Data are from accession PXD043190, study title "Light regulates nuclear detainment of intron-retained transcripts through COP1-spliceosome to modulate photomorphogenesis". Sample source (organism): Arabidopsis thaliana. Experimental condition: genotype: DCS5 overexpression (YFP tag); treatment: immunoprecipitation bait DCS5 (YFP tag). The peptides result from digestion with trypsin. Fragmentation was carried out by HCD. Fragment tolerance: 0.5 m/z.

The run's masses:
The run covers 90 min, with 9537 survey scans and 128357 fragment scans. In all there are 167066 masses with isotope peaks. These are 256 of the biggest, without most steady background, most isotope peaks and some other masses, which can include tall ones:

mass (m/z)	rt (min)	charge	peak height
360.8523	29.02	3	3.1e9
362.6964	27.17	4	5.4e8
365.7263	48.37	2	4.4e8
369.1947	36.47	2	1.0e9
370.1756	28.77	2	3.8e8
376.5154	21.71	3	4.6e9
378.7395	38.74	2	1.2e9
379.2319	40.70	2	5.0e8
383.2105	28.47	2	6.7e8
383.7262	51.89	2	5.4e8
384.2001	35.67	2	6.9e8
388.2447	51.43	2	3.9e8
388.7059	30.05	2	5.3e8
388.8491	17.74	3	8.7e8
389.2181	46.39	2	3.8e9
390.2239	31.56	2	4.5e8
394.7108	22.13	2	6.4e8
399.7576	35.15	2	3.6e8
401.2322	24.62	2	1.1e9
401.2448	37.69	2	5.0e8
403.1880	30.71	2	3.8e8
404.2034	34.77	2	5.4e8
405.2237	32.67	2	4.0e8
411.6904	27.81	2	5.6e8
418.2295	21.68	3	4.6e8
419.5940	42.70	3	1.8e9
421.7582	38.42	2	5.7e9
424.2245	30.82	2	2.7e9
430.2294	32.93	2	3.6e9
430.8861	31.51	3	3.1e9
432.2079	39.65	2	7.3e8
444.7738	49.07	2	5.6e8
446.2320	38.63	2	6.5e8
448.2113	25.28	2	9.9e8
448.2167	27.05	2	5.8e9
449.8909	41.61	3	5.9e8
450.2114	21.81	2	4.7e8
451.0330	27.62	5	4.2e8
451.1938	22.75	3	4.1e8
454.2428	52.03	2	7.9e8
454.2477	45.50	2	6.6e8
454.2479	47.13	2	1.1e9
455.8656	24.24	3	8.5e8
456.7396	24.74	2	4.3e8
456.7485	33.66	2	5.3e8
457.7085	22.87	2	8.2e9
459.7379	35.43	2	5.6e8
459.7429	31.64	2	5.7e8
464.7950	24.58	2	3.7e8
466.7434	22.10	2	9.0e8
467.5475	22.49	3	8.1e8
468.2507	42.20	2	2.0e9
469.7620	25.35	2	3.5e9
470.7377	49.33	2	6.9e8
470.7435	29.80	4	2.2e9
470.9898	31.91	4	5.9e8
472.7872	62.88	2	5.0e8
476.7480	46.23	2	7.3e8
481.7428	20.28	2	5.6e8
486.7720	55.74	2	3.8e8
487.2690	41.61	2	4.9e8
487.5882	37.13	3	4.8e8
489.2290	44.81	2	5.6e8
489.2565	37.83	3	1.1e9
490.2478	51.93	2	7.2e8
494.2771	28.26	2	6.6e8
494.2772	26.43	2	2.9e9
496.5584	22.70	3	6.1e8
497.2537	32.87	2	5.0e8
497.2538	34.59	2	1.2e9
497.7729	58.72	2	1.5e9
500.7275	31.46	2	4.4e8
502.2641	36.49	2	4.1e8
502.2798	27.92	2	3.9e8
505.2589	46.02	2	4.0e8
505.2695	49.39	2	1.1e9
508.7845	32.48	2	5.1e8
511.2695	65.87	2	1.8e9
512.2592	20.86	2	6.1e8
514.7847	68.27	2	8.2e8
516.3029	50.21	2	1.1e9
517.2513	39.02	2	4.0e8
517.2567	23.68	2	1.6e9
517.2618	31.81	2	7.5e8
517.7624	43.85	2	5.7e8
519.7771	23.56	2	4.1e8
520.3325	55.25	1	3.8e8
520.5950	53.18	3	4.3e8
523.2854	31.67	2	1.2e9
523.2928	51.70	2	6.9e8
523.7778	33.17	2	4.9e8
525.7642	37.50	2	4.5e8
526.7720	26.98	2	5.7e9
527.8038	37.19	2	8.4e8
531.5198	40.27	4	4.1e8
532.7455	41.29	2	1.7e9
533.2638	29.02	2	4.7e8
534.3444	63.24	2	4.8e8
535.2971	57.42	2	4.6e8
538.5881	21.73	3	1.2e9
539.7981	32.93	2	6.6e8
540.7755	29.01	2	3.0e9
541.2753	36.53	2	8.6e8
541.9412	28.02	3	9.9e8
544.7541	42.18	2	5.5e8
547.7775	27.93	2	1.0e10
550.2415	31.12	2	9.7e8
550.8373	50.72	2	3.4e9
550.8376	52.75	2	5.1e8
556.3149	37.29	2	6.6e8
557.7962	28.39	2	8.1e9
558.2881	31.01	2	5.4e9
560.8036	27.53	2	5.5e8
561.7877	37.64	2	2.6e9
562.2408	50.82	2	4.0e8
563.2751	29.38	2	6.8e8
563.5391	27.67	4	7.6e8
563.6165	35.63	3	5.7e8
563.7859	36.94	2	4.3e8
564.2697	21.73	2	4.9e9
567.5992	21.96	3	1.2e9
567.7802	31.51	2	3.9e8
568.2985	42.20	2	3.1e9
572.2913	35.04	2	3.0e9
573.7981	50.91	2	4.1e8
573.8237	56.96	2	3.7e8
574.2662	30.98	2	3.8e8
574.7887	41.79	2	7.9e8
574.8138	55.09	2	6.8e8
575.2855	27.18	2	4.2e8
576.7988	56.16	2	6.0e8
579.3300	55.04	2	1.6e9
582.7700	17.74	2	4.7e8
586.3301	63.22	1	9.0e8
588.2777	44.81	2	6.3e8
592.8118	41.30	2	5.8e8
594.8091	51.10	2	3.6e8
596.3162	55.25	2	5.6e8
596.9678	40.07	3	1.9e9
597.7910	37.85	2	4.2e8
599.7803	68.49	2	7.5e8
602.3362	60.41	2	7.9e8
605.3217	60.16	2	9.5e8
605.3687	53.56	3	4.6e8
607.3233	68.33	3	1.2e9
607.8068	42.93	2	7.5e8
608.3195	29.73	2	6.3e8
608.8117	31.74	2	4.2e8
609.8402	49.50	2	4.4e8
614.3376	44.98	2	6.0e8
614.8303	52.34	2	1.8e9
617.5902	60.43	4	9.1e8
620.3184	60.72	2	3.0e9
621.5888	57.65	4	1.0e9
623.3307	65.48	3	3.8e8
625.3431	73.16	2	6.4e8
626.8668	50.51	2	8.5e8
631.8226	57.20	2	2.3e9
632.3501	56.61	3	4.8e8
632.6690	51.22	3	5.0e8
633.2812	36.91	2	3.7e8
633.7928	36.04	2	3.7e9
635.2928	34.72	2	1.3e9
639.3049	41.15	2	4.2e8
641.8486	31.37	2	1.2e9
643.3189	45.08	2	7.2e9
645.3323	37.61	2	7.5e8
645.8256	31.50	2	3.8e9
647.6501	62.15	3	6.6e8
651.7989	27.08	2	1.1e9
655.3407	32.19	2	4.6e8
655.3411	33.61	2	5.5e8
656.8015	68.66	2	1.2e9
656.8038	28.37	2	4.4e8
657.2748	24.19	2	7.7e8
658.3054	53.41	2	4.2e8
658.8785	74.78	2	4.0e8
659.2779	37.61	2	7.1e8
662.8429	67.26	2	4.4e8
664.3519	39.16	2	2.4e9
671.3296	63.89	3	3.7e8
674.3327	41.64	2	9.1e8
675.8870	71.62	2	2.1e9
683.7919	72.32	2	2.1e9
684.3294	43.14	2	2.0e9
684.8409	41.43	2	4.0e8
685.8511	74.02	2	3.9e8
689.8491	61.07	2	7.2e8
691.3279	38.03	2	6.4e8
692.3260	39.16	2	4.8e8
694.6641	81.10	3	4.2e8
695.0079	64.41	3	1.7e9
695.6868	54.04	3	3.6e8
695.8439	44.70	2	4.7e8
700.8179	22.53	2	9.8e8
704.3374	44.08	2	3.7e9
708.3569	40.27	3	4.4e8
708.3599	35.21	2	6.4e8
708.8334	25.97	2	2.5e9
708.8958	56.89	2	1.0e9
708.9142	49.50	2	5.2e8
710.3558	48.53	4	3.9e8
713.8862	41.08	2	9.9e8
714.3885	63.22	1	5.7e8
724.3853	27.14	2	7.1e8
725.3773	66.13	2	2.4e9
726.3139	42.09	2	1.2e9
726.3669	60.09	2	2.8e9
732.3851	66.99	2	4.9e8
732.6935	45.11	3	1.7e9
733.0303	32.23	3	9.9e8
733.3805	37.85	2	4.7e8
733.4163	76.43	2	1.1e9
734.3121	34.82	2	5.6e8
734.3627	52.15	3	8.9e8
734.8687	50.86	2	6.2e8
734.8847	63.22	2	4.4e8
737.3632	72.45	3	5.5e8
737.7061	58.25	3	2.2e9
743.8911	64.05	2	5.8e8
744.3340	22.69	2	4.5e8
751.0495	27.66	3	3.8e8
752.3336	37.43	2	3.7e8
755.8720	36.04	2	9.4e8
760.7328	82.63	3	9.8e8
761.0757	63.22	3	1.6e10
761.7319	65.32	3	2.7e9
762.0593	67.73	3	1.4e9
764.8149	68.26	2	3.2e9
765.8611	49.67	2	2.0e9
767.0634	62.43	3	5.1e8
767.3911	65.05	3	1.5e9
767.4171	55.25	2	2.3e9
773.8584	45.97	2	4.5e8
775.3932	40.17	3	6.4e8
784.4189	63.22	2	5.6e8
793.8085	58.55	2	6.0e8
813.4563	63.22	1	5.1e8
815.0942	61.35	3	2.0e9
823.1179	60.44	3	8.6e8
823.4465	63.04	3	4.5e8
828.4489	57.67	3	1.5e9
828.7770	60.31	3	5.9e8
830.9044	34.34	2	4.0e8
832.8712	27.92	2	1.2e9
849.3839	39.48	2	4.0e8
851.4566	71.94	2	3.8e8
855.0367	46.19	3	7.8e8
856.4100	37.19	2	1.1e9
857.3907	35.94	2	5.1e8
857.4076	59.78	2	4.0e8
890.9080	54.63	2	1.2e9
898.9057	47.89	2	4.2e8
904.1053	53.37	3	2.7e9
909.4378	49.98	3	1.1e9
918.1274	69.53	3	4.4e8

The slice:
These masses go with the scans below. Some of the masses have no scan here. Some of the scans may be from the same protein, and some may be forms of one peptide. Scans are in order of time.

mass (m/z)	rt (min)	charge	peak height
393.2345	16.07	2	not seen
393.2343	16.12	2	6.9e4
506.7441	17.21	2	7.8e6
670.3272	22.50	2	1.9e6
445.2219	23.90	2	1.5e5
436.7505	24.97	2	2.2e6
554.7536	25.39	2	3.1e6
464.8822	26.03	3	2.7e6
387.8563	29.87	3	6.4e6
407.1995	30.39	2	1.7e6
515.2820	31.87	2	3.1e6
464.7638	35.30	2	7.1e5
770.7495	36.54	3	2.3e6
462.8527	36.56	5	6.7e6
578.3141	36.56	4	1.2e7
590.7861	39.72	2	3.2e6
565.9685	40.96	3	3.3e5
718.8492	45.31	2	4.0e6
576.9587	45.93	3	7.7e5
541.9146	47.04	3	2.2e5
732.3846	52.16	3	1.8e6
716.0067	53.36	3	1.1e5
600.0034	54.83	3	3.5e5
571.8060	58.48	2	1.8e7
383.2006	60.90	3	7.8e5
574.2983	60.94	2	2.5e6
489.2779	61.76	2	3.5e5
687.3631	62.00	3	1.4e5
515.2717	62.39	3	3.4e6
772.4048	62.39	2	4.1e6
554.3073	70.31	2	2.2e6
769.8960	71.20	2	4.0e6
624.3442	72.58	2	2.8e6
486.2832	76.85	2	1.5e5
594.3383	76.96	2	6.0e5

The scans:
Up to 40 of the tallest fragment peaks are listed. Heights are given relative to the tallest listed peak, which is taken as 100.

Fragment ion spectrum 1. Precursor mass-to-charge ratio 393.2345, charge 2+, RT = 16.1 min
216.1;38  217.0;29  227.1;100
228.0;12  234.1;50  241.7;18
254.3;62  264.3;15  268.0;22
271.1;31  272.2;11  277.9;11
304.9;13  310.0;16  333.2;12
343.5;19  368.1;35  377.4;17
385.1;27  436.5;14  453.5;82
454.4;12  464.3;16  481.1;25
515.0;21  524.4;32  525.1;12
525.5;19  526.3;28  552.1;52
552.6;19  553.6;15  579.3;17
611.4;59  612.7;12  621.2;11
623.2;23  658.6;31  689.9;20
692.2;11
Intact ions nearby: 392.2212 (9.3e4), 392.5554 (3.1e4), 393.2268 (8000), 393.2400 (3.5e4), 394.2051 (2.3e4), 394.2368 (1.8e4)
Peaks accounted for:
  234.1 y2 +SK
  271.1 b2 +RN
  368.1 b3 +P
  481.1 b4 +I
  552.1 b5 +A
  621.2 b6-H2O
Best candidate: RNPIASK (fairly high)
Source protein: Aspartate aminotransferase (AT9943_LOCUS19581, A0A7G2FAU0)

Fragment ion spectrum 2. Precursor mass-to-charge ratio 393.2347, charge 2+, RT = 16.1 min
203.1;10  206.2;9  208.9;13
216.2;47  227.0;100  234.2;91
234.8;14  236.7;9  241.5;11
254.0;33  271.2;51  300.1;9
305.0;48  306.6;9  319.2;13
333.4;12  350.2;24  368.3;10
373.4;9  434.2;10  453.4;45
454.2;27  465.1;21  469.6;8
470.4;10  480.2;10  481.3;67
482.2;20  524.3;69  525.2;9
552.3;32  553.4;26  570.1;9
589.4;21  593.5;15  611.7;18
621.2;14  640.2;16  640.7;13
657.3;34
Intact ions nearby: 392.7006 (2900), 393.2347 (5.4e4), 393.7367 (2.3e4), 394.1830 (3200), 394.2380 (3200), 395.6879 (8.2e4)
Same precursor as scan 1 and at about the same time. The peaks in common include scan 1's b2, b3, b4, b5 and y2.
Peaks accounted for:
  234.2 y2 +SK
  271.2 b2 +RN
  368.3 b3 +P
  481.3 b4 +I
  552.3 b5 +A
  350.2 b3-H2O
  482.2 b4 iso1
Best candidate: RNPIASK (fairly high)
Source protein: Aspartate aminotransferase (AT9943_LOCUS19581, A0A7G2FAU0)

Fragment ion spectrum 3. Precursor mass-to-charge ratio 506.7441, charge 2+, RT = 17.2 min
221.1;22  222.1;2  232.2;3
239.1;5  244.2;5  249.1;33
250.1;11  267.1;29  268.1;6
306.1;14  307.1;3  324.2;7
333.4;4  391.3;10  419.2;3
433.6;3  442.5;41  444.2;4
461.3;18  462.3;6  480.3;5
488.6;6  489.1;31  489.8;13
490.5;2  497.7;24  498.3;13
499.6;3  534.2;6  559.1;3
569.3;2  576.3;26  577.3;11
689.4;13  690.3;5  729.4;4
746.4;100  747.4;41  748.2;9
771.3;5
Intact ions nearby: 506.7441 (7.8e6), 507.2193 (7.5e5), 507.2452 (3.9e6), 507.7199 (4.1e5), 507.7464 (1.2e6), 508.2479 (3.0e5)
Peaks accounted for:
  232.2 y2 +GR
  461.3 y4 +QT
  576.3 y5 +D
  689.4 y6 +I
  746.4 y7 +G
  442.5 y8 2+ +H
  267.1 b2 +EH
  324.2 b3 +G
  391.3 b7 2+
  444.2 y4-NH3
  729.4 y7-NH3
  249.1 b2-H2O
  306.1 b3-H2O
  419.2 b4-H2O
  534.2 b5-H2O
  239.1 a2
  497.7 p-H2O 2+
  462.3 y4 iso1
  577.3 y5 iso1
  690.3 y6 iso1
  747.4 y7 iso1
Best candidate: EHGIDQTGR (high)
Source protein: Tubulin beta-7 chain (TUBB7, P29515)

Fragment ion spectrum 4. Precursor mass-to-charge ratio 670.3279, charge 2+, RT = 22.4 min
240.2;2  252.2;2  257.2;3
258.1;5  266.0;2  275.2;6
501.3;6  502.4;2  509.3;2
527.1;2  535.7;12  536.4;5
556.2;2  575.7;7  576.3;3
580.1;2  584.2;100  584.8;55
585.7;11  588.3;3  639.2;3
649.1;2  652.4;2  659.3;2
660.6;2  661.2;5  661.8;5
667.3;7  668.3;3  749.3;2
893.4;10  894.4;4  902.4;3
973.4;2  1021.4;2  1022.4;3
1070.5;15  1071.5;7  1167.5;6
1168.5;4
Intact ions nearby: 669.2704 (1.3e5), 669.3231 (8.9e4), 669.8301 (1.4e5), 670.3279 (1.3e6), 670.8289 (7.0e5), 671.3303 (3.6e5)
Peaks accounted for:
  275.2 y2 +QK
  501.3 y4 +PE
  588.3 y5 +S
  659.3 y6 +A
  902.4 y8 +NE
  973.4 y9 +A
  1070.5 y10 +P
  535.7 y10 2+
  1167.5 y11 +P
  584.2 y11 2+
  257.2 y2-H2O
  258.1 y2-NH3
  252.2 b3-H2O
  661.2 p-H2O 2+
  502.4 y4 iso1
  1071.5 y10 iso1
  1168.5 y11 iso1
Best candidate: ATPPANEASPEQK (high)
Source protein: Protochlorophyllide reductase C, chloroplastic (PORC, O48741)

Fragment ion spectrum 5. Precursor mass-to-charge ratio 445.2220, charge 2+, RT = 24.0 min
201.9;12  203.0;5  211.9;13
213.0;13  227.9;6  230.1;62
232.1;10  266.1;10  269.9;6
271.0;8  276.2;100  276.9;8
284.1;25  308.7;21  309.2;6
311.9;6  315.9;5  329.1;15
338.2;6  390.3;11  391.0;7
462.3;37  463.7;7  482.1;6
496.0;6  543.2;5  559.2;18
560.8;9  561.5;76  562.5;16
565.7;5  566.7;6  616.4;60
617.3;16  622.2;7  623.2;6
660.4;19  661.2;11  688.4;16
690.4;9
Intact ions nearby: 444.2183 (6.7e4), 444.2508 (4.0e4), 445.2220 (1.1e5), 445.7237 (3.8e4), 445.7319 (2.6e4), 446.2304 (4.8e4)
Peaks accounted for:
  276.2 y2 +TR
  462.3 y4 +AD
  561.5 y5 +V
  660.4 y6 +V
  230.1 b2 +DN
  329.1 b3 +V
  543.2 y5-H2O
  211.9 b2-H2O
  213.0 b2-NH3
  482.1 b5-NH3
  562.5 y5 iso1
Best candidate: DNVVADTR (high)
Source protein: Haloacid dehalogenase-like hydrolase (HAD) superfamily protein (At3g10970, F4J511)

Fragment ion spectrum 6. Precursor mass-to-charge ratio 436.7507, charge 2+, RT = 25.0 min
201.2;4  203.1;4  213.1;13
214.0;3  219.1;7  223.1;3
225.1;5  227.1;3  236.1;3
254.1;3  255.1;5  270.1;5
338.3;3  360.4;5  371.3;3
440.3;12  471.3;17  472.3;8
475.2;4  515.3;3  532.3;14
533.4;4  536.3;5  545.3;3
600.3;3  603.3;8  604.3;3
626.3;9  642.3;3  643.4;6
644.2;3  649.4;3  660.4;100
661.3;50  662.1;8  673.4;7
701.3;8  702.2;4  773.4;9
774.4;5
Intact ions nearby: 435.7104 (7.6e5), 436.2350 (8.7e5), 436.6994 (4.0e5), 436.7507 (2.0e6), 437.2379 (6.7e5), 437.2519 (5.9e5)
Peaks accounted for:
  475.2 y5
  532.3 y6 +G
  603.3 y7 +A
  660.4 y8 +G
  773.4 y9 +I
  213.1 b2 +VI
  270.1 b3 +G
  371.3 y4-NH3
  515.3 y6-NH3
  642.3 y8-H2O
  643.4 y8-NH3
  533.4 y6 iso1
  604.3 y7 iso1
  644.2 y8-NH3 iso1
  661.3 y8 iso1
  774.4 y9 iso1
Best candidate: VIGAGSGGVR (high)
Source protein: Glutathione reductase (AT9943_LOCUS11917, A0A7G2EQ54)

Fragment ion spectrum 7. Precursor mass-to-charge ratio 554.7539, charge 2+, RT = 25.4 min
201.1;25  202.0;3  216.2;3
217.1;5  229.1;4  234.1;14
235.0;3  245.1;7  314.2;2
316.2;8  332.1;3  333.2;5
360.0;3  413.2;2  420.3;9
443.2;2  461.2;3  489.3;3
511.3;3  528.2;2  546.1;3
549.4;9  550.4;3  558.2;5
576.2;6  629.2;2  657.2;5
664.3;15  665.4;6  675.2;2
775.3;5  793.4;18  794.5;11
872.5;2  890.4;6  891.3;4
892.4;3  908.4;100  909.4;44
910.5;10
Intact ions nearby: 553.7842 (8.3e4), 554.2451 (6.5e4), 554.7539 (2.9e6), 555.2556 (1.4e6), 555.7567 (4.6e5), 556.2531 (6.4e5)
Peaks accounted for:
  234.1 y2 +SK
  333.2 y3 +V
  420.3 y4 +S
  549.4 y5 +E
  664.3 y6 +D
  793.4 y7 +E
  908.4 y8 +D
  511.3 y9 2+ +L
  201.1 b2 +SL
  216.2 y2-H2O
  217.1 y2-NH3
  775.3 y7-H2O
  890.4 y8-H2O
  550.4 y5 iso1
  665.4 y6 iso1
  794.5 y7 iso1
  909.4 y8 iso1
Best candidate: SLDEDESVSK (high)
Source protein: Isoleucine--tRNA ligase, cytoplasmic (At4g10320, F4JLM5)

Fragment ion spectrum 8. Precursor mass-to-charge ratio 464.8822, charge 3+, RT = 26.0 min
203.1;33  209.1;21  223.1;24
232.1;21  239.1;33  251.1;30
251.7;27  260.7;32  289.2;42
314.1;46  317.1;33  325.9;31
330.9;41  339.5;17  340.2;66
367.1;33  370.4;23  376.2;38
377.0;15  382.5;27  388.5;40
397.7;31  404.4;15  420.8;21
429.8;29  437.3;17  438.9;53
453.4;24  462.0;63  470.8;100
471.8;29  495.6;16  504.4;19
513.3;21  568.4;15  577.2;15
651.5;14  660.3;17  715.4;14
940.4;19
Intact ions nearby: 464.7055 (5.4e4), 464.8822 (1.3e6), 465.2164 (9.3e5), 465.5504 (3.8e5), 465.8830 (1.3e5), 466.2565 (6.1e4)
Peaks accounted for:
  203.1 y2 +AL
  340.2 y3 +H
  453.4 y4 +L
  568.4 y5 +D
  715.4 y6 +M(+15.99)
  437.3 y8 2+ +GT
  239.1 b2 +HT
  376.2 b3 +H
  232.1 b4 2+ +S
  260.7 b5 2+ +G
  577.2 b6 +G
  289.2 b6 2+
  339.5 b7 2+ +T
  940.4 b9 +M(+15.99)D
  470.8 b9 2+
  314.1 b9 3+
  397.7 b11 3+ +LH
  660.3 b7-H2O
  330.9 b7-H2O 2+
  404.4 b8-H2O 2+
Best candidate: HTHSGGTM(+15.99)DLHAL (high)
Source protein: Coatomer subunit epsilon-1 (At1g30630, Q9SA78)

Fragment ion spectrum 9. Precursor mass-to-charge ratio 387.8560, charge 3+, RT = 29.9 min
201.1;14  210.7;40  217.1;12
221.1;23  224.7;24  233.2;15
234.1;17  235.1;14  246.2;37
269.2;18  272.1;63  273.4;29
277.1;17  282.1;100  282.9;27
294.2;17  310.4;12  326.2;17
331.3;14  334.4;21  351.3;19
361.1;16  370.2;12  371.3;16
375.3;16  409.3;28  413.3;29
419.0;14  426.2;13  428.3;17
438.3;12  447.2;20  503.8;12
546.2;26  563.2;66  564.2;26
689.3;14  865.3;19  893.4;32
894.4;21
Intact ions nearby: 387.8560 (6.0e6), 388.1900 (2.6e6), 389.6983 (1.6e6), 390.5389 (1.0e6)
Peaks accounted for:
  269.2 y2 +LH
  326.2 y3 +G
  413.3 y4 +S
  294.2 b2 +HR
  351.3 b3 +G
  224.7 b4 2+ +P
  563.2 b5 +D
  282.1 b5 2+
  375.3 b6 2+ +W
  419.0 b7 2+ +S
  893.4 b8 +G
  447.2 b8 2+
  277.1 b2-NH3
  438.3 b8-H2O 2+
  503.8 b9 2+ or y9-H2O 2+
  564.2 b5 iso1
  894.4 b8 iso1
Best candidate: HRGPDWSGLH (high)
Source protein: Asparagine synthetase [glutamine-hydrolyzing] 2 (ASN2, Q9LV77) (or a close relative)

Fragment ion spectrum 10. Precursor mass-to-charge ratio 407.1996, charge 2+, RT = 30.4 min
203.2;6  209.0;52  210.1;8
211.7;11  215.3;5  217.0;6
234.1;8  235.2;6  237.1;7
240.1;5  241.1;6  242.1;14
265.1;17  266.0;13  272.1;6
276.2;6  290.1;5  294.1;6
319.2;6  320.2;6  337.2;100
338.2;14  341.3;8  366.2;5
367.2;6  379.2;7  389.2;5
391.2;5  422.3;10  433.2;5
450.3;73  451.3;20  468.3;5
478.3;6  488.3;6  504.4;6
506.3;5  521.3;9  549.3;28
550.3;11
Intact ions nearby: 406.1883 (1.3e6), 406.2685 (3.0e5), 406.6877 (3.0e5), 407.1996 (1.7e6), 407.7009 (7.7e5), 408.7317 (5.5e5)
Peaks accounted for:
  265.1 y2 +MD
  209.0 b2 +AH
  337.2 b3 +Q
  450.3 b4 +L
  549.3 b5 +V
  319.2 b3-H2O
  320.2 b3-NH3
  433.2 b4-NH3
  422.3 a4
  521.3 a5
  451.3 b4 iso1
  550.3 b5 iso1
Best candidate: AHQLVMD (fairly high)
Source protein: Serine/threonine-protein phosphatase PP2A-3 catalytic subunit (PP2A3, Q07100) (or a close relative)

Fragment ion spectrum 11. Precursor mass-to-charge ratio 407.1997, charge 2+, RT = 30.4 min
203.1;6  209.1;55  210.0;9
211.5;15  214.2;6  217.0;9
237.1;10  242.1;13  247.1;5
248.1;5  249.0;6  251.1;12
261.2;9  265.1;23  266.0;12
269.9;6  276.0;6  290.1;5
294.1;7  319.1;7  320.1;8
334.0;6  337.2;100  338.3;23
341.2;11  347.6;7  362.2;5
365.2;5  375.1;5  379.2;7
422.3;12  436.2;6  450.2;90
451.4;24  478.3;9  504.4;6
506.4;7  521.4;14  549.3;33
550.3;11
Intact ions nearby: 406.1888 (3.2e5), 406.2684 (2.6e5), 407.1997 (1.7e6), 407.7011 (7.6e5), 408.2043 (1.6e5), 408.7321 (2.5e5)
Same precursor as scan 10 and at about the same time. Shared peaks include scan 10's b2, b3, b4, b5 and y2.
Peaks accounted for:
  265.1 y2 +MD
  209.1 b2 +AH
  337.2 b3 +Q
  450.2 b4 +L
  549.3 b5 +V
  247.1 y2-H2O
  319.1 b3-H2O
  320.1 b3-NH3
  422.3 a4
  521.4 a5
  451.4 b4 iso1
  550.3 b5 iso1
Best candidate: AHQLVMD (fairly high)
Source protein: Serine/threonine-protein phosphatase PP2A-3 catalytic subunit (PP2A3, Q07100) (or a close relative)

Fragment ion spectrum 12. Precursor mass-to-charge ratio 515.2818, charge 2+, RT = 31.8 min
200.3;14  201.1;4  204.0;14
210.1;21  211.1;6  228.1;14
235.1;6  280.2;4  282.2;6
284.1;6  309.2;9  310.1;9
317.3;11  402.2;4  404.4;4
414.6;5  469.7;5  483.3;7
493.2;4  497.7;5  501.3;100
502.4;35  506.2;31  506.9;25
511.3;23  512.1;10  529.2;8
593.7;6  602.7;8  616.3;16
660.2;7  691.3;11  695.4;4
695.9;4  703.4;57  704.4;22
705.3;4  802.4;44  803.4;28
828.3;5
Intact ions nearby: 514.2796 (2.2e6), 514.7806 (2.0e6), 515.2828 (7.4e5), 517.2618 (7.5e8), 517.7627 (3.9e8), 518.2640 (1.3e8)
Peaks accounted for:
  204.0 y2 +GK
  317.3 y3 +L
  404.4 y4 +S
  501.3 y5 +P
  616.3 y6 +D
  703.4 y7 +S
  802.4 y8 +V
  228.1 b2 +QV
  529.2 b5 +VSD
  483.3 y5-H2O
  210.1 b2-H2O
  309.2 b3-H2O
  511.3 b5-H2O
  695.4 b7-H2O
  506.2 p-H2O 2+
  502.4 y5 iso1
  512.1 b5-H2O iso1
  704.4 y7 iso1
  803.4 y8 iso1
Best candidate: QVVSDPSLGK (high)
Source protein: Protochlorophyllide reductase C, chloroplastic (PORC, O48741)

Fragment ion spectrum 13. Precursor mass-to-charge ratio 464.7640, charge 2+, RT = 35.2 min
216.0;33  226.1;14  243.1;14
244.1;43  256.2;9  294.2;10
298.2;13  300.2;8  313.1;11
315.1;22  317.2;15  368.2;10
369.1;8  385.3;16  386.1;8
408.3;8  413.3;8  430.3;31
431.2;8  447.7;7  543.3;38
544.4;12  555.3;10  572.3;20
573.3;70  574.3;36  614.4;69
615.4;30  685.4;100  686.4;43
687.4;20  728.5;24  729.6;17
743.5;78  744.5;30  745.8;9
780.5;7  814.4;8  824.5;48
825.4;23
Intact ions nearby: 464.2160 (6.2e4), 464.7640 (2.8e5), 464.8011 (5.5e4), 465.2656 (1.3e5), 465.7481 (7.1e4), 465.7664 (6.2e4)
Peaks accounted for:
  317.2 y3 +AAR
  430.3 y4 +L
  543.3 y5 +I
  614.4 y6 +A
  685.4 y7 +A
  814.4 y8 +E
  244.1 b2 +NE
  315.1 b3 +A
  300.2 y3-NH3
  413.3 y4-NH3
  226.1 b2-H2O
  298.2 b3-NH3
  368.2 b4-H2O
  216.0 a2
  431.2 y4 iso1
  544.4 y5 iso1
  615.4 y6 iso1
  686.4 y7 iso1
Best candidate: NEAAILAAR (fairly high); or NEAALIAAR (very low)
The I/L forms fit the peaks equally well.
Source protein: ATP-dependent zinc metalloprotease FTSH 5, chloroplastic (FTSH5, Q9FH02) (or a close relative)

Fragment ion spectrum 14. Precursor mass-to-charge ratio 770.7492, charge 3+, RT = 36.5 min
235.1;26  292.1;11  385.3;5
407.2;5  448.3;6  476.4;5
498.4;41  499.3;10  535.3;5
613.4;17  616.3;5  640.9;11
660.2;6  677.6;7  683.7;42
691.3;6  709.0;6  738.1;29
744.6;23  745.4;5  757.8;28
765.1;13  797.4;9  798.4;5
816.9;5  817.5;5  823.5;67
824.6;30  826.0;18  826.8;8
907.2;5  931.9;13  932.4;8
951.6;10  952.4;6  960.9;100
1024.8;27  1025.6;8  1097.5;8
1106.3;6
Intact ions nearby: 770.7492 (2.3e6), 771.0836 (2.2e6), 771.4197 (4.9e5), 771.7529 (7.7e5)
Peaks accounted for:
  385.3 y3 +PIR
  498.4 y4 +L
  613.4 y5 +D
  823.5 y7 +PL
  951.6 y8 +K
  476.4 y8 2+
  709.0 y12 2+
  757.8 y13 2+ +P
  826.0 y14 2+ +H
  931.9 y16 2+ +PD
  960.9 y17 2+ +G
  1024.8 y18 2+ +K
  683.7 y18 3+
  1106.3 y19 2+ +Y
  738.1 y19 3+
  448.3 b4
  797.4 b7 +PDH
  616.3 b11 2+
  744.6 b13 2+ +QK
  907.2 b16 2+ +PLD
  816.9 y14-H2O 2+
  235.1 a2
  765.1 p-H2O 3+
  499.3 y4 iso1
  798.4 b7 iso1
  824.6 y7 iso1
  952.4 y8 iso1
Best candidate: VYKGPDHPHEAQKPLDLPIR (high)
Source protein: Large ribosomal subunit protein uL13c (RPL13, Q9SYL9)

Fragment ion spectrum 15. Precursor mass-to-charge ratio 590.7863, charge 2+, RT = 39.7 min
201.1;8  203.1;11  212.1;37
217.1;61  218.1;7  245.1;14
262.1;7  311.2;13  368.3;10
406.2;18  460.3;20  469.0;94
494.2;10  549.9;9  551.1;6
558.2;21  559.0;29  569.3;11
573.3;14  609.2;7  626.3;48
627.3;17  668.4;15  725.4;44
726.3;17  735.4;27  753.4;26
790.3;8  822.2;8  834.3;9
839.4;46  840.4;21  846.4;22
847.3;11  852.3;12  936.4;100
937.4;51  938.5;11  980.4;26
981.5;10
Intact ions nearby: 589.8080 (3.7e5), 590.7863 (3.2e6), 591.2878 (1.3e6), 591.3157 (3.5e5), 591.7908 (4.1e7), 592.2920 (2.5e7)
Peaks accounted for:
  262.1 y2 +DK
  406.2 y4 +GS
  569.3 y5 +Y
  626.3 y6 +G
  725.4 y7 +V
  839.4 y8 +N
  936.4 y9 +P
  469.0 y9 2+
  245.1 b2 +LM
  609.2 y6-NH3
  822.2 y8-NH3
  217.1 a2
  627.3 y6 iso1
  726.3 y7 iso1
  840.4 y8 iso1
  937.4 y9 iso1
Best candidate: LMPNVGYGSDK (high)
Source protein: Large ribosomal subunit protein eL32y (RPL32B, Q9FHG2) (or a close relative)

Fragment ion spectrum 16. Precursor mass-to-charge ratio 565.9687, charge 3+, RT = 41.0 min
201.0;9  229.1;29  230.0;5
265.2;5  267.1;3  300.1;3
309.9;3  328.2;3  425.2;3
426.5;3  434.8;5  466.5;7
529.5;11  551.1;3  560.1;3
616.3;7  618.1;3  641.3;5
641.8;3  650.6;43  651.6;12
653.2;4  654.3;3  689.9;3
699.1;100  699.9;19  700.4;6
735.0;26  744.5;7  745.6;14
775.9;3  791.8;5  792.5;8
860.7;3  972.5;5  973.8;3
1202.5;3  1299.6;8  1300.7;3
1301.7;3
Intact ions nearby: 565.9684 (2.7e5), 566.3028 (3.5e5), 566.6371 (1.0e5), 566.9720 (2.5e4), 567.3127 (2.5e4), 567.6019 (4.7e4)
Peaks accounted for:
  529.5 y5
  265.2 y5 2+
  616.3 y6 +S
  744.5 y7 +K
  972.5 y9 +ID
  551.1 y10 2+ +E
  1202.5 y11 +T
  1299.6 y12 +P
  650.6 y12 2+
  699.1 y13 2+ +P
  791.8 y15 2+ +DA
  229.1 b2 +LD
  300.1 b3 +A
  641.3 y12-H2O 2+
  689.9 y13-H2O 2+
  201.0 a2
  560.1 p-H2O 3+
  1300.7 y12 iso1
Best candidate: LDAPPTEIDKSPGSIR (high)
Source protein: Serine-threonine kinase receptor-associated protein (At3g15610, A0A384KUR2)

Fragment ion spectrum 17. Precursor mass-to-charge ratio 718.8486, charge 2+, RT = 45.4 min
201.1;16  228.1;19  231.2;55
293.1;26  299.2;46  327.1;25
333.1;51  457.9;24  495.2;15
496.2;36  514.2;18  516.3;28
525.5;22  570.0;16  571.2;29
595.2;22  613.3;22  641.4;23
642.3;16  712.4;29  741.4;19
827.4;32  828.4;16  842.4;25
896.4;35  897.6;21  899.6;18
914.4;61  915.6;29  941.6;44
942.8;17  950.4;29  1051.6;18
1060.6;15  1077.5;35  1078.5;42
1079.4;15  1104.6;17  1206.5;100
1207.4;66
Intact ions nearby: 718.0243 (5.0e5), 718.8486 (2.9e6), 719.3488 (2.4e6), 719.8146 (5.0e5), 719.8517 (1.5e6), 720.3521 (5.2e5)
Peaks accounted for:
  231.2 y2 +VL
  641.4 b7
  712.4 b8 +A
  827.4 b9 +D
  914.4 b10 +S
  457.9 b10 2+
  1077.5 b11 +Y
  1206.5 b12 +E
  896.4 b10-H2O
  613.3 a7
  828.4 b9 iso1
  897.6 b10-H2O iso1
  915.6 b10 iso1
  1207.4 b12 iso1
Best candidate: GAKPESAADSYEVL (high)
Source protein: Isoleucine--tRNA ligase, cytoplasmic (At4g10320, F4JLM5)

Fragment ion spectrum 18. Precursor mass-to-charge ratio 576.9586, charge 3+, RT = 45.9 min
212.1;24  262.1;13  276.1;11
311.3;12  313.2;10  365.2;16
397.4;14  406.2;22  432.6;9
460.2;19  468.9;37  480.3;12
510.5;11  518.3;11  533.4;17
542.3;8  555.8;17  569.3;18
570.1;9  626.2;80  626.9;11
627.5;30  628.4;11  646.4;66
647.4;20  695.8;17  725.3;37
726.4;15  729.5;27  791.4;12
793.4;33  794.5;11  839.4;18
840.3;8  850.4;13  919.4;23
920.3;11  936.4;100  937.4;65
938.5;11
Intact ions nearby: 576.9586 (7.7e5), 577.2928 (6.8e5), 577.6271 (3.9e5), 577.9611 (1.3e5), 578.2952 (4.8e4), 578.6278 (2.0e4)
Relative to scan 15, the neutral mass is about 548.30 Da heavier. The peaks in common include scan 15's y2, y4, y5, y6, y7, y8, y9 and y9 2+. Shifted by that mass: that scan's b2 to 793.4 (b7 here).
Peaks accounted for:
  262.1 y2 +DK
  406.2 y4 +GS
  569.3 y5 +Y
  626.2 y6 +G
  725.3 y7 +V
  839.4 y8 +N
  936.4 y9 +P
  468.9 y9 2+
  542.3 y10 2+ +M(+15.99)
  791.4 y15 2+
  276.1 b2 +FK
  646.4 b6
  793.4 b7 +M(+15.99)
  397.4 b7 2+
  919.4 y9-NH3
  533.4 b5 or y10-H2O 2+
  570.1 y5 iso1
  647.4 b6 iso1
  726.4 y7 iso1
  794.5 b7 iso1
  840.3 y8 iso1
  920.3 y9-NH3 iso1
  937.4 y9 iso1
Best candidate: FKGVTLM(+15.99)PNVGYGSDK (high)
Source protein: Large ribosomal subunit protein eL32y (RPL32B, Q9FHG2) (or a close relative)

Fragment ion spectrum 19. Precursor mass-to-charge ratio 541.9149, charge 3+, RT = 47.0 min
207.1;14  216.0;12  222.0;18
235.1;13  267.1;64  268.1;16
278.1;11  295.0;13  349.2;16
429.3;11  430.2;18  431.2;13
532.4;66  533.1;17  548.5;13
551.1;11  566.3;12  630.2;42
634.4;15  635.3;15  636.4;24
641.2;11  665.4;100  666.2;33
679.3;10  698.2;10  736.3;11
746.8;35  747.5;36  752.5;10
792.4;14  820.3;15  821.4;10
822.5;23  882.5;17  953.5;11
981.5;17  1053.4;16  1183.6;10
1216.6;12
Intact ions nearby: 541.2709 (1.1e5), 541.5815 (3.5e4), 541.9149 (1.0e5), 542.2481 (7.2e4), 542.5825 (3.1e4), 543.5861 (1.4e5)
Peaks accounted for:
  278.1 y2 +MK
  349.2 y3 +A
  548.5 y9 2+
  630.2 y10 2+ +Y
  665.4 y11 2+ +A
  746.8 y12 2+ +Y
  295.0 b2 +MY
  430.2 y4-H2O
  267.1 a2
Best candidate: MYAYFDRDNVAMK (high)
Source protein: Ferritin-1, chloroplastic (FER1, Q39101)

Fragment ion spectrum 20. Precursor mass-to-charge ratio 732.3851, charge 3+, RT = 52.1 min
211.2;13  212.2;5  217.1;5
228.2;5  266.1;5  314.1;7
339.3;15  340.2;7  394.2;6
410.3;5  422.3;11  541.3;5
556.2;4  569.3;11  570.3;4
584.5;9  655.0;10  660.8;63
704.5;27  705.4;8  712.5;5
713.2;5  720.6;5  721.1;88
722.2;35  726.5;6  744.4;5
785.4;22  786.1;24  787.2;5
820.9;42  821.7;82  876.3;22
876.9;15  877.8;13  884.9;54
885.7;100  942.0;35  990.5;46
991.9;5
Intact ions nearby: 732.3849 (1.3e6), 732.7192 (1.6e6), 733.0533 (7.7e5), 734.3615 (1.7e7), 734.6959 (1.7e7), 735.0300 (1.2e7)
Peaks accounted for:
  744.4 y7
  721.1 y14 2+
  785.4 y15 2+ +E
  820.9 y16 2+ +A
  884.9 y17 2+ +Q
  990.5 y19 2+ +PL
  660.8 y19 3+
  217.1 b2 +TD
  314.1 b3 +P
  584.5 y11-H2O 2+ or y17-H2O 3+
  876.3 y17-H2O 2+ or y17-NH3 2+
Best candidate: TDPLQAEPGTIRGDLAVQTGR (fairly high)
Source protein: Nucleoside diphosphate kinase II, chloroplastic (NDPK2, O64903)

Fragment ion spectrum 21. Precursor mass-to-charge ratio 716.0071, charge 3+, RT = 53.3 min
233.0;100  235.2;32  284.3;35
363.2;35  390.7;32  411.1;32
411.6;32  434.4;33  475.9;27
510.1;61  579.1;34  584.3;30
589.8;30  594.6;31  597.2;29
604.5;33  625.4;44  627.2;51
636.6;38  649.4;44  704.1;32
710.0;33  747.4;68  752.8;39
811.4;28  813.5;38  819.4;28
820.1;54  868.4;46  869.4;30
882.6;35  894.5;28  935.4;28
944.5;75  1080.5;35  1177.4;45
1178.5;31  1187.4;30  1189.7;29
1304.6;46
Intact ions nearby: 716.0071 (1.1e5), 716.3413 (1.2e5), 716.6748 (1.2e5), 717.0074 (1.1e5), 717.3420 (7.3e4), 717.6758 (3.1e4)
Peaks accounted for:
  363.2 y3 +TDK
  434.4 y4 +A
  747.4 y7 +VVD
  894.5 y8 +F
  1080.5 y9 +W
  1177.4 y10 +P
  819.4 y14 2+
  868.4 y15 2+ +V
  411.1 b4
  510.1 b5 +V
  627.2 b11 2+
  597.2 a6
  625.4 b6 or y16 3+
  710.0 p-H2O 3+
  1178.5 y10 iso1
Best candidate: ASDHVN(+0.98)TDKPWFVVDATDK (fairly high)
Source protein: Large ribosomal subunit protein uL13c (RPL13, Q9SYL9)

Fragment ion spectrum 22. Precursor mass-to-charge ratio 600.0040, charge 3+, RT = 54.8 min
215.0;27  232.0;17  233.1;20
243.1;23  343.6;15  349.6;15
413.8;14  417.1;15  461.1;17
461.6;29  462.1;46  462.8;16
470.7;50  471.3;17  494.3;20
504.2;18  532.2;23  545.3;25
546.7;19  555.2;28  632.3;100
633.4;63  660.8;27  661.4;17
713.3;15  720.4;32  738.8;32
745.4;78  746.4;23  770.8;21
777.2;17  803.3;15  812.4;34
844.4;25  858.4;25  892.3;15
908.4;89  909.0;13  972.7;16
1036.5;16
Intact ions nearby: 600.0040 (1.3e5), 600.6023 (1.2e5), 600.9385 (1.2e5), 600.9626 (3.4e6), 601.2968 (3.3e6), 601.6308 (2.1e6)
Peaks accounted for:
  545.3 y5
  632.3 y6 +S
  745.4 y7 +L
  858.4 y8 +L
  972.7 y9 +N
  555.2 y10 2+ +H
  660.8 y12 2+ +PI
  243.1 b2 +EL
  413.8 b7 2+
  470.7 b8 2+ +N
  720.4 b13 2+
  777.2 b14 2+ +L
  812.4 b15 2+ +A
  1036.5 b9-NH3
  661.4 a6
  746.4 y7 iso1
Best candidate: ELVHPIHNLLSGELAR (high)
Source protein: Protein DGS1, mitochondrial (DGS1, Q8GUK1)

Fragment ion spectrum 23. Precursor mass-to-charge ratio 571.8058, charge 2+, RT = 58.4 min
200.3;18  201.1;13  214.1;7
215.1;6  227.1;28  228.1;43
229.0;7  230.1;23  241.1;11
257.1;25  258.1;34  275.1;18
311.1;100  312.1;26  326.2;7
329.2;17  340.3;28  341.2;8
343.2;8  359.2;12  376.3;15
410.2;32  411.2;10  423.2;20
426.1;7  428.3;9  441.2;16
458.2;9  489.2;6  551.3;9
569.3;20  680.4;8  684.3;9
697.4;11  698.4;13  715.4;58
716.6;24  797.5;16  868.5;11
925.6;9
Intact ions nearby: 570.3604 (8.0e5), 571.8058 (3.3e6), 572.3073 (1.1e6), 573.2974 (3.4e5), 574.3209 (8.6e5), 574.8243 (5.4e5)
Peaks accounted for:
  275.1 y2 +QQ
  376.3 y3 +T
  489.2 y4 +L
  715.4 y6 +PE
  228.1 b2 +NL
  329.2 b3 +T
  428.3 b4 +V
  868.5 b8
  257.1 y2-H2O
  258.1 y2-NH3
  359.2 y3-NH3
  697.4 y6-H2O
  698.4 y6-NH3
  311.1 b3-H2O
  410.2 b4-H2O
  200.3 a2
Best candidate: NLTVPELTQQ (high)
Source protein: Tubulin beta-7 chain (TUBB7, P29515)

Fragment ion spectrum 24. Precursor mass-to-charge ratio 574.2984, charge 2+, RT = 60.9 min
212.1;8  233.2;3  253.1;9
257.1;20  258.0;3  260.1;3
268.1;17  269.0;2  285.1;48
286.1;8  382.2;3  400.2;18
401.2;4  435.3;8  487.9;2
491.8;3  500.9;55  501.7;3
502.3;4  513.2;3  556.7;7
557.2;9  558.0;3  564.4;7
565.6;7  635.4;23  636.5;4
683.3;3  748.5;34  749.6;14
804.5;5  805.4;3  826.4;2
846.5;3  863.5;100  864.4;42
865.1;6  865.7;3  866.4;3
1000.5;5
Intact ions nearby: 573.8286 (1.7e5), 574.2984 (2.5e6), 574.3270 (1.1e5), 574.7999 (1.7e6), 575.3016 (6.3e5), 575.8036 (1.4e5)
Peaks accounted for:
  435.3 y3 +LFR
  564.4 y4 +E
  635.4 y5 +A
  748.5 y6 +L
  863.5 y7 +D
  1000.5 y8 +H
  500.9 y8 2+
  285.1 b2 +FH
  400.2 b3 +D
  513.2 b4 +L
  826.4 b7 +AEL
  846.5 y7-NH3
  382.2 b3-H2O
  257.1 a2
  401.2 b3 iso1
  636.5 y5 iso1
  749.6 y6 iso1
  864.4 y7 iso1
Best candidate: FHDLAELFR (high)
Source protein: Serine/threonine-protein phosphatase PP2A-3 catalytic subunit (PP2A3, Q07100) (or a close relative)

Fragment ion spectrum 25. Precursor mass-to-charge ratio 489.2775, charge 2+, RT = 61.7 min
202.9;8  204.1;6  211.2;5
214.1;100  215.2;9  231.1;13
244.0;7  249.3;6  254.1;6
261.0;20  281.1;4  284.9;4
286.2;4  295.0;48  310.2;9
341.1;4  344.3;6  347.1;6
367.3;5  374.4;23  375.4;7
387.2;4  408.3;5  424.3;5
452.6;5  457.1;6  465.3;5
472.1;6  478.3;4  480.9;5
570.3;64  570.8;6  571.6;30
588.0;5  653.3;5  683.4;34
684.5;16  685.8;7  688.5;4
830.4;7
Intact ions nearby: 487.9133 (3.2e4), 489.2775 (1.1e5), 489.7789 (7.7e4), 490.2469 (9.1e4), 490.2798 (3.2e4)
Peaks accounted for:
  204.1 y2 +GK
  261.0 y3 +G
  374.4 y4 +I
  570.3 y6 +PV
  683.4 y7 +I
  830.4 y8 +M(+15.99)
  295.0 b2 +FM(+15.99)
  244.0 y3-NH3
  375.4 y4 iso1
  684.5 y7 iso1
Best candidate: FM(+15.99)IPVIGGK (high)
Source protein: High mobility group B protein 9 (HMGB9, Q9SGS2)

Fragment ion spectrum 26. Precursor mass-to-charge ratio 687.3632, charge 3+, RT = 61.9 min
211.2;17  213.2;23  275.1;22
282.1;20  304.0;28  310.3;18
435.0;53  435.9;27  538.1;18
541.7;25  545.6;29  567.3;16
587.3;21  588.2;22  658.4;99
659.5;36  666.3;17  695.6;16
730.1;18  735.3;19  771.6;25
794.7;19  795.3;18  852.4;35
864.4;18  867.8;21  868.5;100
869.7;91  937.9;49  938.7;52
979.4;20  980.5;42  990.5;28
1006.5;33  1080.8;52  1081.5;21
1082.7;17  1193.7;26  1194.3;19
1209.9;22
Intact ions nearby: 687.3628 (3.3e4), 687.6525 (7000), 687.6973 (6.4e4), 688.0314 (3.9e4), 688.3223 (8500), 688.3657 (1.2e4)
Peaks accounted for:
  587.3 y5
  658.4 y6 +A
  868.5 y8 +PI
  435.0 y8 2+
  1080.8 y10 +PD
  937.9 y18 2+
  852.4 b9
  980.5 b10 +Q
  735.3 b8-H2O
  659.5 y6 iso1
Best candidate: SVSGDLHGVQPDPIAADILR (fairly high)
Source protein: AMP deaminase (AMPD, O80452)

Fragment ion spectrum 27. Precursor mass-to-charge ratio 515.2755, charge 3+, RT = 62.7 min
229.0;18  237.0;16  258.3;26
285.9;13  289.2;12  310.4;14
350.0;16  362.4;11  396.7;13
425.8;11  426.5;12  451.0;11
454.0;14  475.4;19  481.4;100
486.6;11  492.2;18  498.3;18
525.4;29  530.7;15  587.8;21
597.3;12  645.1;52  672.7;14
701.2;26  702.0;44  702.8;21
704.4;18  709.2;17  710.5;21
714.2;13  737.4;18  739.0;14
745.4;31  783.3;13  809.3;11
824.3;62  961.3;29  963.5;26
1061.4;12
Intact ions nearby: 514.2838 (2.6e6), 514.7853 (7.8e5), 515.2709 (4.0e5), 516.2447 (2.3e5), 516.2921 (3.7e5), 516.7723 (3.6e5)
Peaks accounted for:
  525.4 y4
  709.2 y6 +AL
  824.3 y7 +D
  961.3 y8 +H
  481.4 y8 2+
  530.7 y9 2+ +V
  645.1 y11 2+ +DL
  701.2 y12 2+ +L
  737.4 y13 2+ +A
  454.0 b9 2+
Best candidate: AALDLVHDALTNYK (high)
Source protein: Glutathione reductase (AT9943_LOCUS11917, A0A7G2EQ54)

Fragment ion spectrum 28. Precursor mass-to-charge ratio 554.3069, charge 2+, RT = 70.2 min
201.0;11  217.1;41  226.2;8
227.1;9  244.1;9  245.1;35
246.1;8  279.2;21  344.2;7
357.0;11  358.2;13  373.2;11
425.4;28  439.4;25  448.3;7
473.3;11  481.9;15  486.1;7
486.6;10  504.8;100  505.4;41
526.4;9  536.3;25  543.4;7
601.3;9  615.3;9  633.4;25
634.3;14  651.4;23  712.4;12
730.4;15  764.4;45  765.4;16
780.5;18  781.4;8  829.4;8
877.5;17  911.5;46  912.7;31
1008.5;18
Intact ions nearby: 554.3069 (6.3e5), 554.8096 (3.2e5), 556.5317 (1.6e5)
Peaks accounted for:
  279.2 y2 +FL
  536.3 y4 +KE
  651.4 y5 +D
  764.4 y6 +L
  911.5 y7 +F
  1008.5 y8 +P
  504.8 y8 2+
  344.2 b3 +VPF
  829.4 b7
  633.4 y5-H2O
  439.4 b4-H2O
  765.4 y6 iso1
Best candidate: VPFLDKEFL (low); or VPFLDKEFI (low)
The I/L forms fit the peaks equally well.
Source protein: Asparagine synthetase [glutamine-hydrolyzing] 2 (ASN2, Q9LV77) (or a close relative)

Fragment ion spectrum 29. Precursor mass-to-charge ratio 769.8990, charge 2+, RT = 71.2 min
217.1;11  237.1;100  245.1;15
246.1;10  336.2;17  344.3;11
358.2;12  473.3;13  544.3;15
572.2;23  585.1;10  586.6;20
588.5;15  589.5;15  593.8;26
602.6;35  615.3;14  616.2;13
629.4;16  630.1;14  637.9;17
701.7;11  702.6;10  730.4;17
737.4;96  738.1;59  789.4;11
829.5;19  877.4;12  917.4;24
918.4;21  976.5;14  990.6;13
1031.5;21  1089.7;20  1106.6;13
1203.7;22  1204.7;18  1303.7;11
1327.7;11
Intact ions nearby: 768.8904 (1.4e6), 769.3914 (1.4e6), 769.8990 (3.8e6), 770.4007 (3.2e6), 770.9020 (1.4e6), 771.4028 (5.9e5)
Peaks accounted for:
  237.1 y2 +AM(+15.99)
  336.2 y3 +V
  344.3 b3 +VPF
  572.2 b5 +LD
  829.5 b7 +KE
  976.5 b8 +F
  1089.7 b9 +L
  1203.7 b10 +N
  602.6 b10 2+
  544.3 a5
  1204.7 b10 iso1
Best candidate: VPFLDKEFLNVAM(+15.99) (low); or VPFLDKEFINVAM(+15.99) (low)
The I/L forms fit the peaks equally well.
Source protein: Asparagine synthetase [glutamine-hydrolyzing] 2 (ASN2, Q9LV77) (or a close relative)

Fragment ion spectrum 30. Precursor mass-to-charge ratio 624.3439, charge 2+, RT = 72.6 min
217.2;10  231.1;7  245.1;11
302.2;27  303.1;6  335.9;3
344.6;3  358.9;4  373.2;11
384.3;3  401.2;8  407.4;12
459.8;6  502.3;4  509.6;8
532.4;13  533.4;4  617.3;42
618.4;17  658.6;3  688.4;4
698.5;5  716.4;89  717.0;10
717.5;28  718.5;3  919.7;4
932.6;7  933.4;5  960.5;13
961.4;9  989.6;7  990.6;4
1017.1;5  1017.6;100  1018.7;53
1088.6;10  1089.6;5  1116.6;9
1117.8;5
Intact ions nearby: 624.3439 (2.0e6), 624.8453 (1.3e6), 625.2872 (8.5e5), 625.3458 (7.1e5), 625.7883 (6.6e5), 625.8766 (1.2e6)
Peaks accounted for:
  231.1 y2 +VL
  532.4 y5 +PFG
  401.2 b3 +RLM
  502.3 b4 +T
  617.3 b5 +D
  716.4 b6 +V
  407.4 b7 2+ +P
  960.5 b8 +F
  1017.6 b9 +G
  1116.6 b10 +V
  384.3 b3-NH3
  698.5 b6-H2O
  373.2 a3
  688.4 a6
  932.6 a8
  989.6 a9
  1088.6 a10
  533.4 y5 iso1
  618.4 b5 iso1
  961.4 b8 iso1
  1018.7 b9 iso1
  1117.8 b10 iso1
Best candidate: RLMTDVPFGVL (high)
Source protein: Asparagine synthetase [glutamine-hydrolyzing] 2 (ASN2, Q9LV77) (or a close relative)

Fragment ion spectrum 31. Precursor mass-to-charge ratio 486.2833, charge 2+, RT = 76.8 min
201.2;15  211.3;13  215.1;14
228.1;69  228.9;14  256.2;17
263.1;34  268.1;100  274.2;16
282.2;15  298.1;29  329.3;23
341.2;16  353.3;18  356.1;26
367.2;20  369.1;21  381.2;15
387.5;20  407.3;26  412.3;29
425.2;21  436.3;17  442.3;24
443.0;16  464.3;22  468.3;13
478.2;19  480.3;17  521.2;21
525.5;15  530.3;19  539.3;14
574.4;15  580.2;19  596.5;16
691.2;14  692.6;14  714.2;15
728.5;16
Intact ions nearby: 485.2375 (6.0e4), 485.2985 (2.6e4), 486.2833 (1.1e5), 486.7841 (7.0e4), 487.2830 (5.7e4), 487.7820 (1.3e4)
Peaks accounted for:
  263.1 y2 +LM
  530.3 y5 +PVA
  228.1 b2 +IN
  341.2 b3 +L
  442.3 b4 +T
  539.3 b5 +P
  425.2 b4-NH3
Best candidate: INLTPVALM (fairly high)
Source protein: Glutathione reductase (AT9943_LOCUS11917, A0A7G2EQ54) (or a close relative)

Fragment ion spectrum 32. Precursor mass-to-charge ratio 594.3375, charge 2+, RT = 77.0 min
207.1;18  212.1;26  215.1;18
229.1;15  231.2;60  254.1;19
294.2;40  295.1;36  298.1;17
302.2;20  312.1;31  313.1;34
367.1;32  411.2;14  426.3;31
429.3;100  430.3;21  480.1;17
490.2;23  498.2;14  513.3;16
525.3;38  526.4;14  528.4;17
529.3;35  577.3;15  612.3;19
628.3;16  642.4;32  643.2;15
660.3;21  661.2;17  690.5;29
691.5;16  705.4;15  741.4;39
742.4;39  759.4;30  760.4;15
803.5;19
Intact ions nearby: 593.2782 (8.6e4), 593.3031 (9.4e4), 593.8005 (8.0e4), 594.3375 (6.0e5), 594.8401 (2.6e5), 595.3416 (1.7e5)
Peaks accounted for:
  231.2 y2 +IV
  429.3 y4 +PT
  528.4 y5 +V
  660.3 b6
  759.4 b7 +V
  411.2 y4-H2O
  642.4 b6-H2O
  741.4 b7-H2O
  207.1 a2
  430.3 y4 iso1
  643.2 b6-H2O iso1
  760.4 b7 iso1
Best candidate: FSPNTLVPTIV (medium)
Source protein: Small ribosomal subunit protein RACK1x (RACK1C, Q9LV28) (or a close relative), if the peptide is right

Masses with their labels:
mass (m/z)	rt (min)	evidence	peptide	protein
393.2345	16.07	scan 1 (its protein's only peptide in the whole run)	RNPIASK	Aspartate aminotransferase (A0A7G2FAU0) (rests on one peptide)
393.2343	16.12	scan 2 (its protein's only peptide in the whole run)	RNPIASK	Aspartate aminotransferase (A0A7G2FAU0) (rests on one peptide)
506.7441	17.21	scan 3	EHGIDQTGR	TUBB7
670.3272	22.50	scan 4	ATPPANEASPEQK	PORC
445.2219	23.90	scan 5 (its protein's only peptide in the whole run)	DNVVADTR	Haloacid dehalogenase-like hydrolase (HAD) superfamily protein (F4J511) (rests on one peptide)
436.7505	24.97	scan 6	VIGAGSGGVR	Glutathione reductase (A0A7G2EQ54)
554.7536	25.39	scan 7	SLDEDESVSK	At4g10320
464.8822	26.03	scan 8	HTHSGGTM(+15.99)DLHAL	At1g30630
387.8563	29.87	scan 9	HRGPDWSGLH	ASN2 (or a close relative)
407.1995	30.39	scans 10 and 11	AHQLVMD	PP2A3 (or a close relative)
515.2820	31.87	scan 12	QVVSDPSLGK	PORC
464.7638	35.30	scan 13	NEAAILAAR	FTSH5 (or a close relative)
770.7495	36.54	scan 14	VYKGPDHPHEAQKPLDLPIR	RPL13
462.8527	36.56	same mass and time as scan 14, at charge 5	VYKGPDHPHEAQKPLDLPIR	RPL13
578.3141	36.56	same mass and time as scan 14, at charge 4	VYKGPDHPHEAQKPLDLPIR	RPL13
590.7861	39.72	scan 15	LMPNVGYGSDK	RPL32B (or a close relative)
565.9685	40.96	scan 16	LDAPPTEIDKSPGSIR	Serine-threonine kinase receptor-associated protein (A0A384KUR2)
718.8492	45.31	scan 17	GAKPESAADSYEVL	At4g10320
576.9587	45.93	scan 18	FKGVTLM(+15.99)PNVGYGSDK	RPL32B (or a close relative)
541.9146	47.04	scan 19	MYAYFDRDNVAMK	FER1
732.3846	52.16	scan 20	TDPLQAEPGTIRGDLAVQTGR	NDPK2
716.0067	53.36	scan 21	ASDHVN(+0.98)TDKPWFVVDATDK	RPL13
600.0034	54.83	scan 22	ELVHPIHNLLSGELAR	DGS1
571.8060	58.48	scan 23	NLTVPELTQQ	TUBB7
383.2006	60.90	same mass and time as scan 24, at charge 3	FHDLAELFR	PP2A3 (or a close relative)
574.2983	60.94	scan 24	FHDLAELFR	PP2A3 (or a close relative)
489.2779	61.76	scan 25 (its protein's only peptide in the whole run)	FM(+15.99)IPVIGGK	HMGB9 (rests on one peptide)
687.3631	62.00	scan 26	SVSGDLHGVQPDPIAADILR	AMPD
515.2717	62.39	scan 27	AALDLVHDALTNYK	Glutathione reductase (A0A7G2EQ54)
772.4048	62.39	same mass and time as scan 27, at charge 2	AALDLVHDALTNYK	Glutathione reductase (A0A7G2EQ54)
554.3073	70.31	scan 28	VPFLDKEFL (I or L uncertain)	ASN2 (or a close relative)
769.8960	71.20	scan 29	VPFLDKEFLNVAM(+15.99) (I or L uncertain)	ASN2 (or a close relative)
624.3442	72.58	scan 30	RLMTDVPFGVL	ASN2 (or a close relative)
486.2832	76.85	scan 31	INLTPVALM	Glutathione reductase (A0A7G2EQ54) (or a close relative)
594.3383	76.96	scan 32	FSPNTLVPTIV (uncertain)	RACK1C (or a close relative), if the peptide is right

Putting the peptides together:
- Scans 3 and 23: 2 peptides of Tubulin beta-7 chain (TUBB7, P29515). These scans cover residues 27-35 and 283-292 of its 449 residues.
- Scans 4 and 12: 2 peptides of Protochlorophyllide reductase C, chloroplastic (PORC, O48741). These scans cover residues 72-84 and 350-359 of its 401 residues.
- Scans 6, 27 and 31: 3 peptides of Glutathione reductase (AT9943_LOCUS11917, A0A7G2EQ54). These scans cover residues 406-419, 986-995 and 1289-1297 of its 1445 residues. 1 of the peptides could also come from a close relative.
- Scans 7 and 17: 2 peptides of Isoleucine--tRNA ligase, cytoplasmic (At4g10320, F4JLM5). These scans cover residues 294-307 and 1041-1050 of its 1190 residues.
- Scans 9, 28, 29 and 30: 4 peptides of Asparagine synthetase [glutamine-hydrolyzing] 2 (ASN2, Q9LV77). These scans cover residues 30-39, 221-231 and 396-408 of its 578 residues. Each could also come from a close relative.
- Scans 10, 11 and 24: 2 peptides of Serine/threonine-protein phosphatase PP2A-3 catalytic subunit (PP2A3, Q07100). These scans cover residues 66-74 and 244-250 of its 313 residues. Each could also come from a close relative.
- Scans 14 and 21: 2 peptides of Large ribosomal subunit protein uL13c (RPL13, Q9SYL9). These scans cover residues 95-113 and 214-233 of its 241 residues.
- Scans 15 and 18: 2 peptides of Large ribosomal subunit protein eL32y (RPL32B, Q9FHG2). These scans cover residues 47-62 of its 133 residues. Each could also come from a close relative.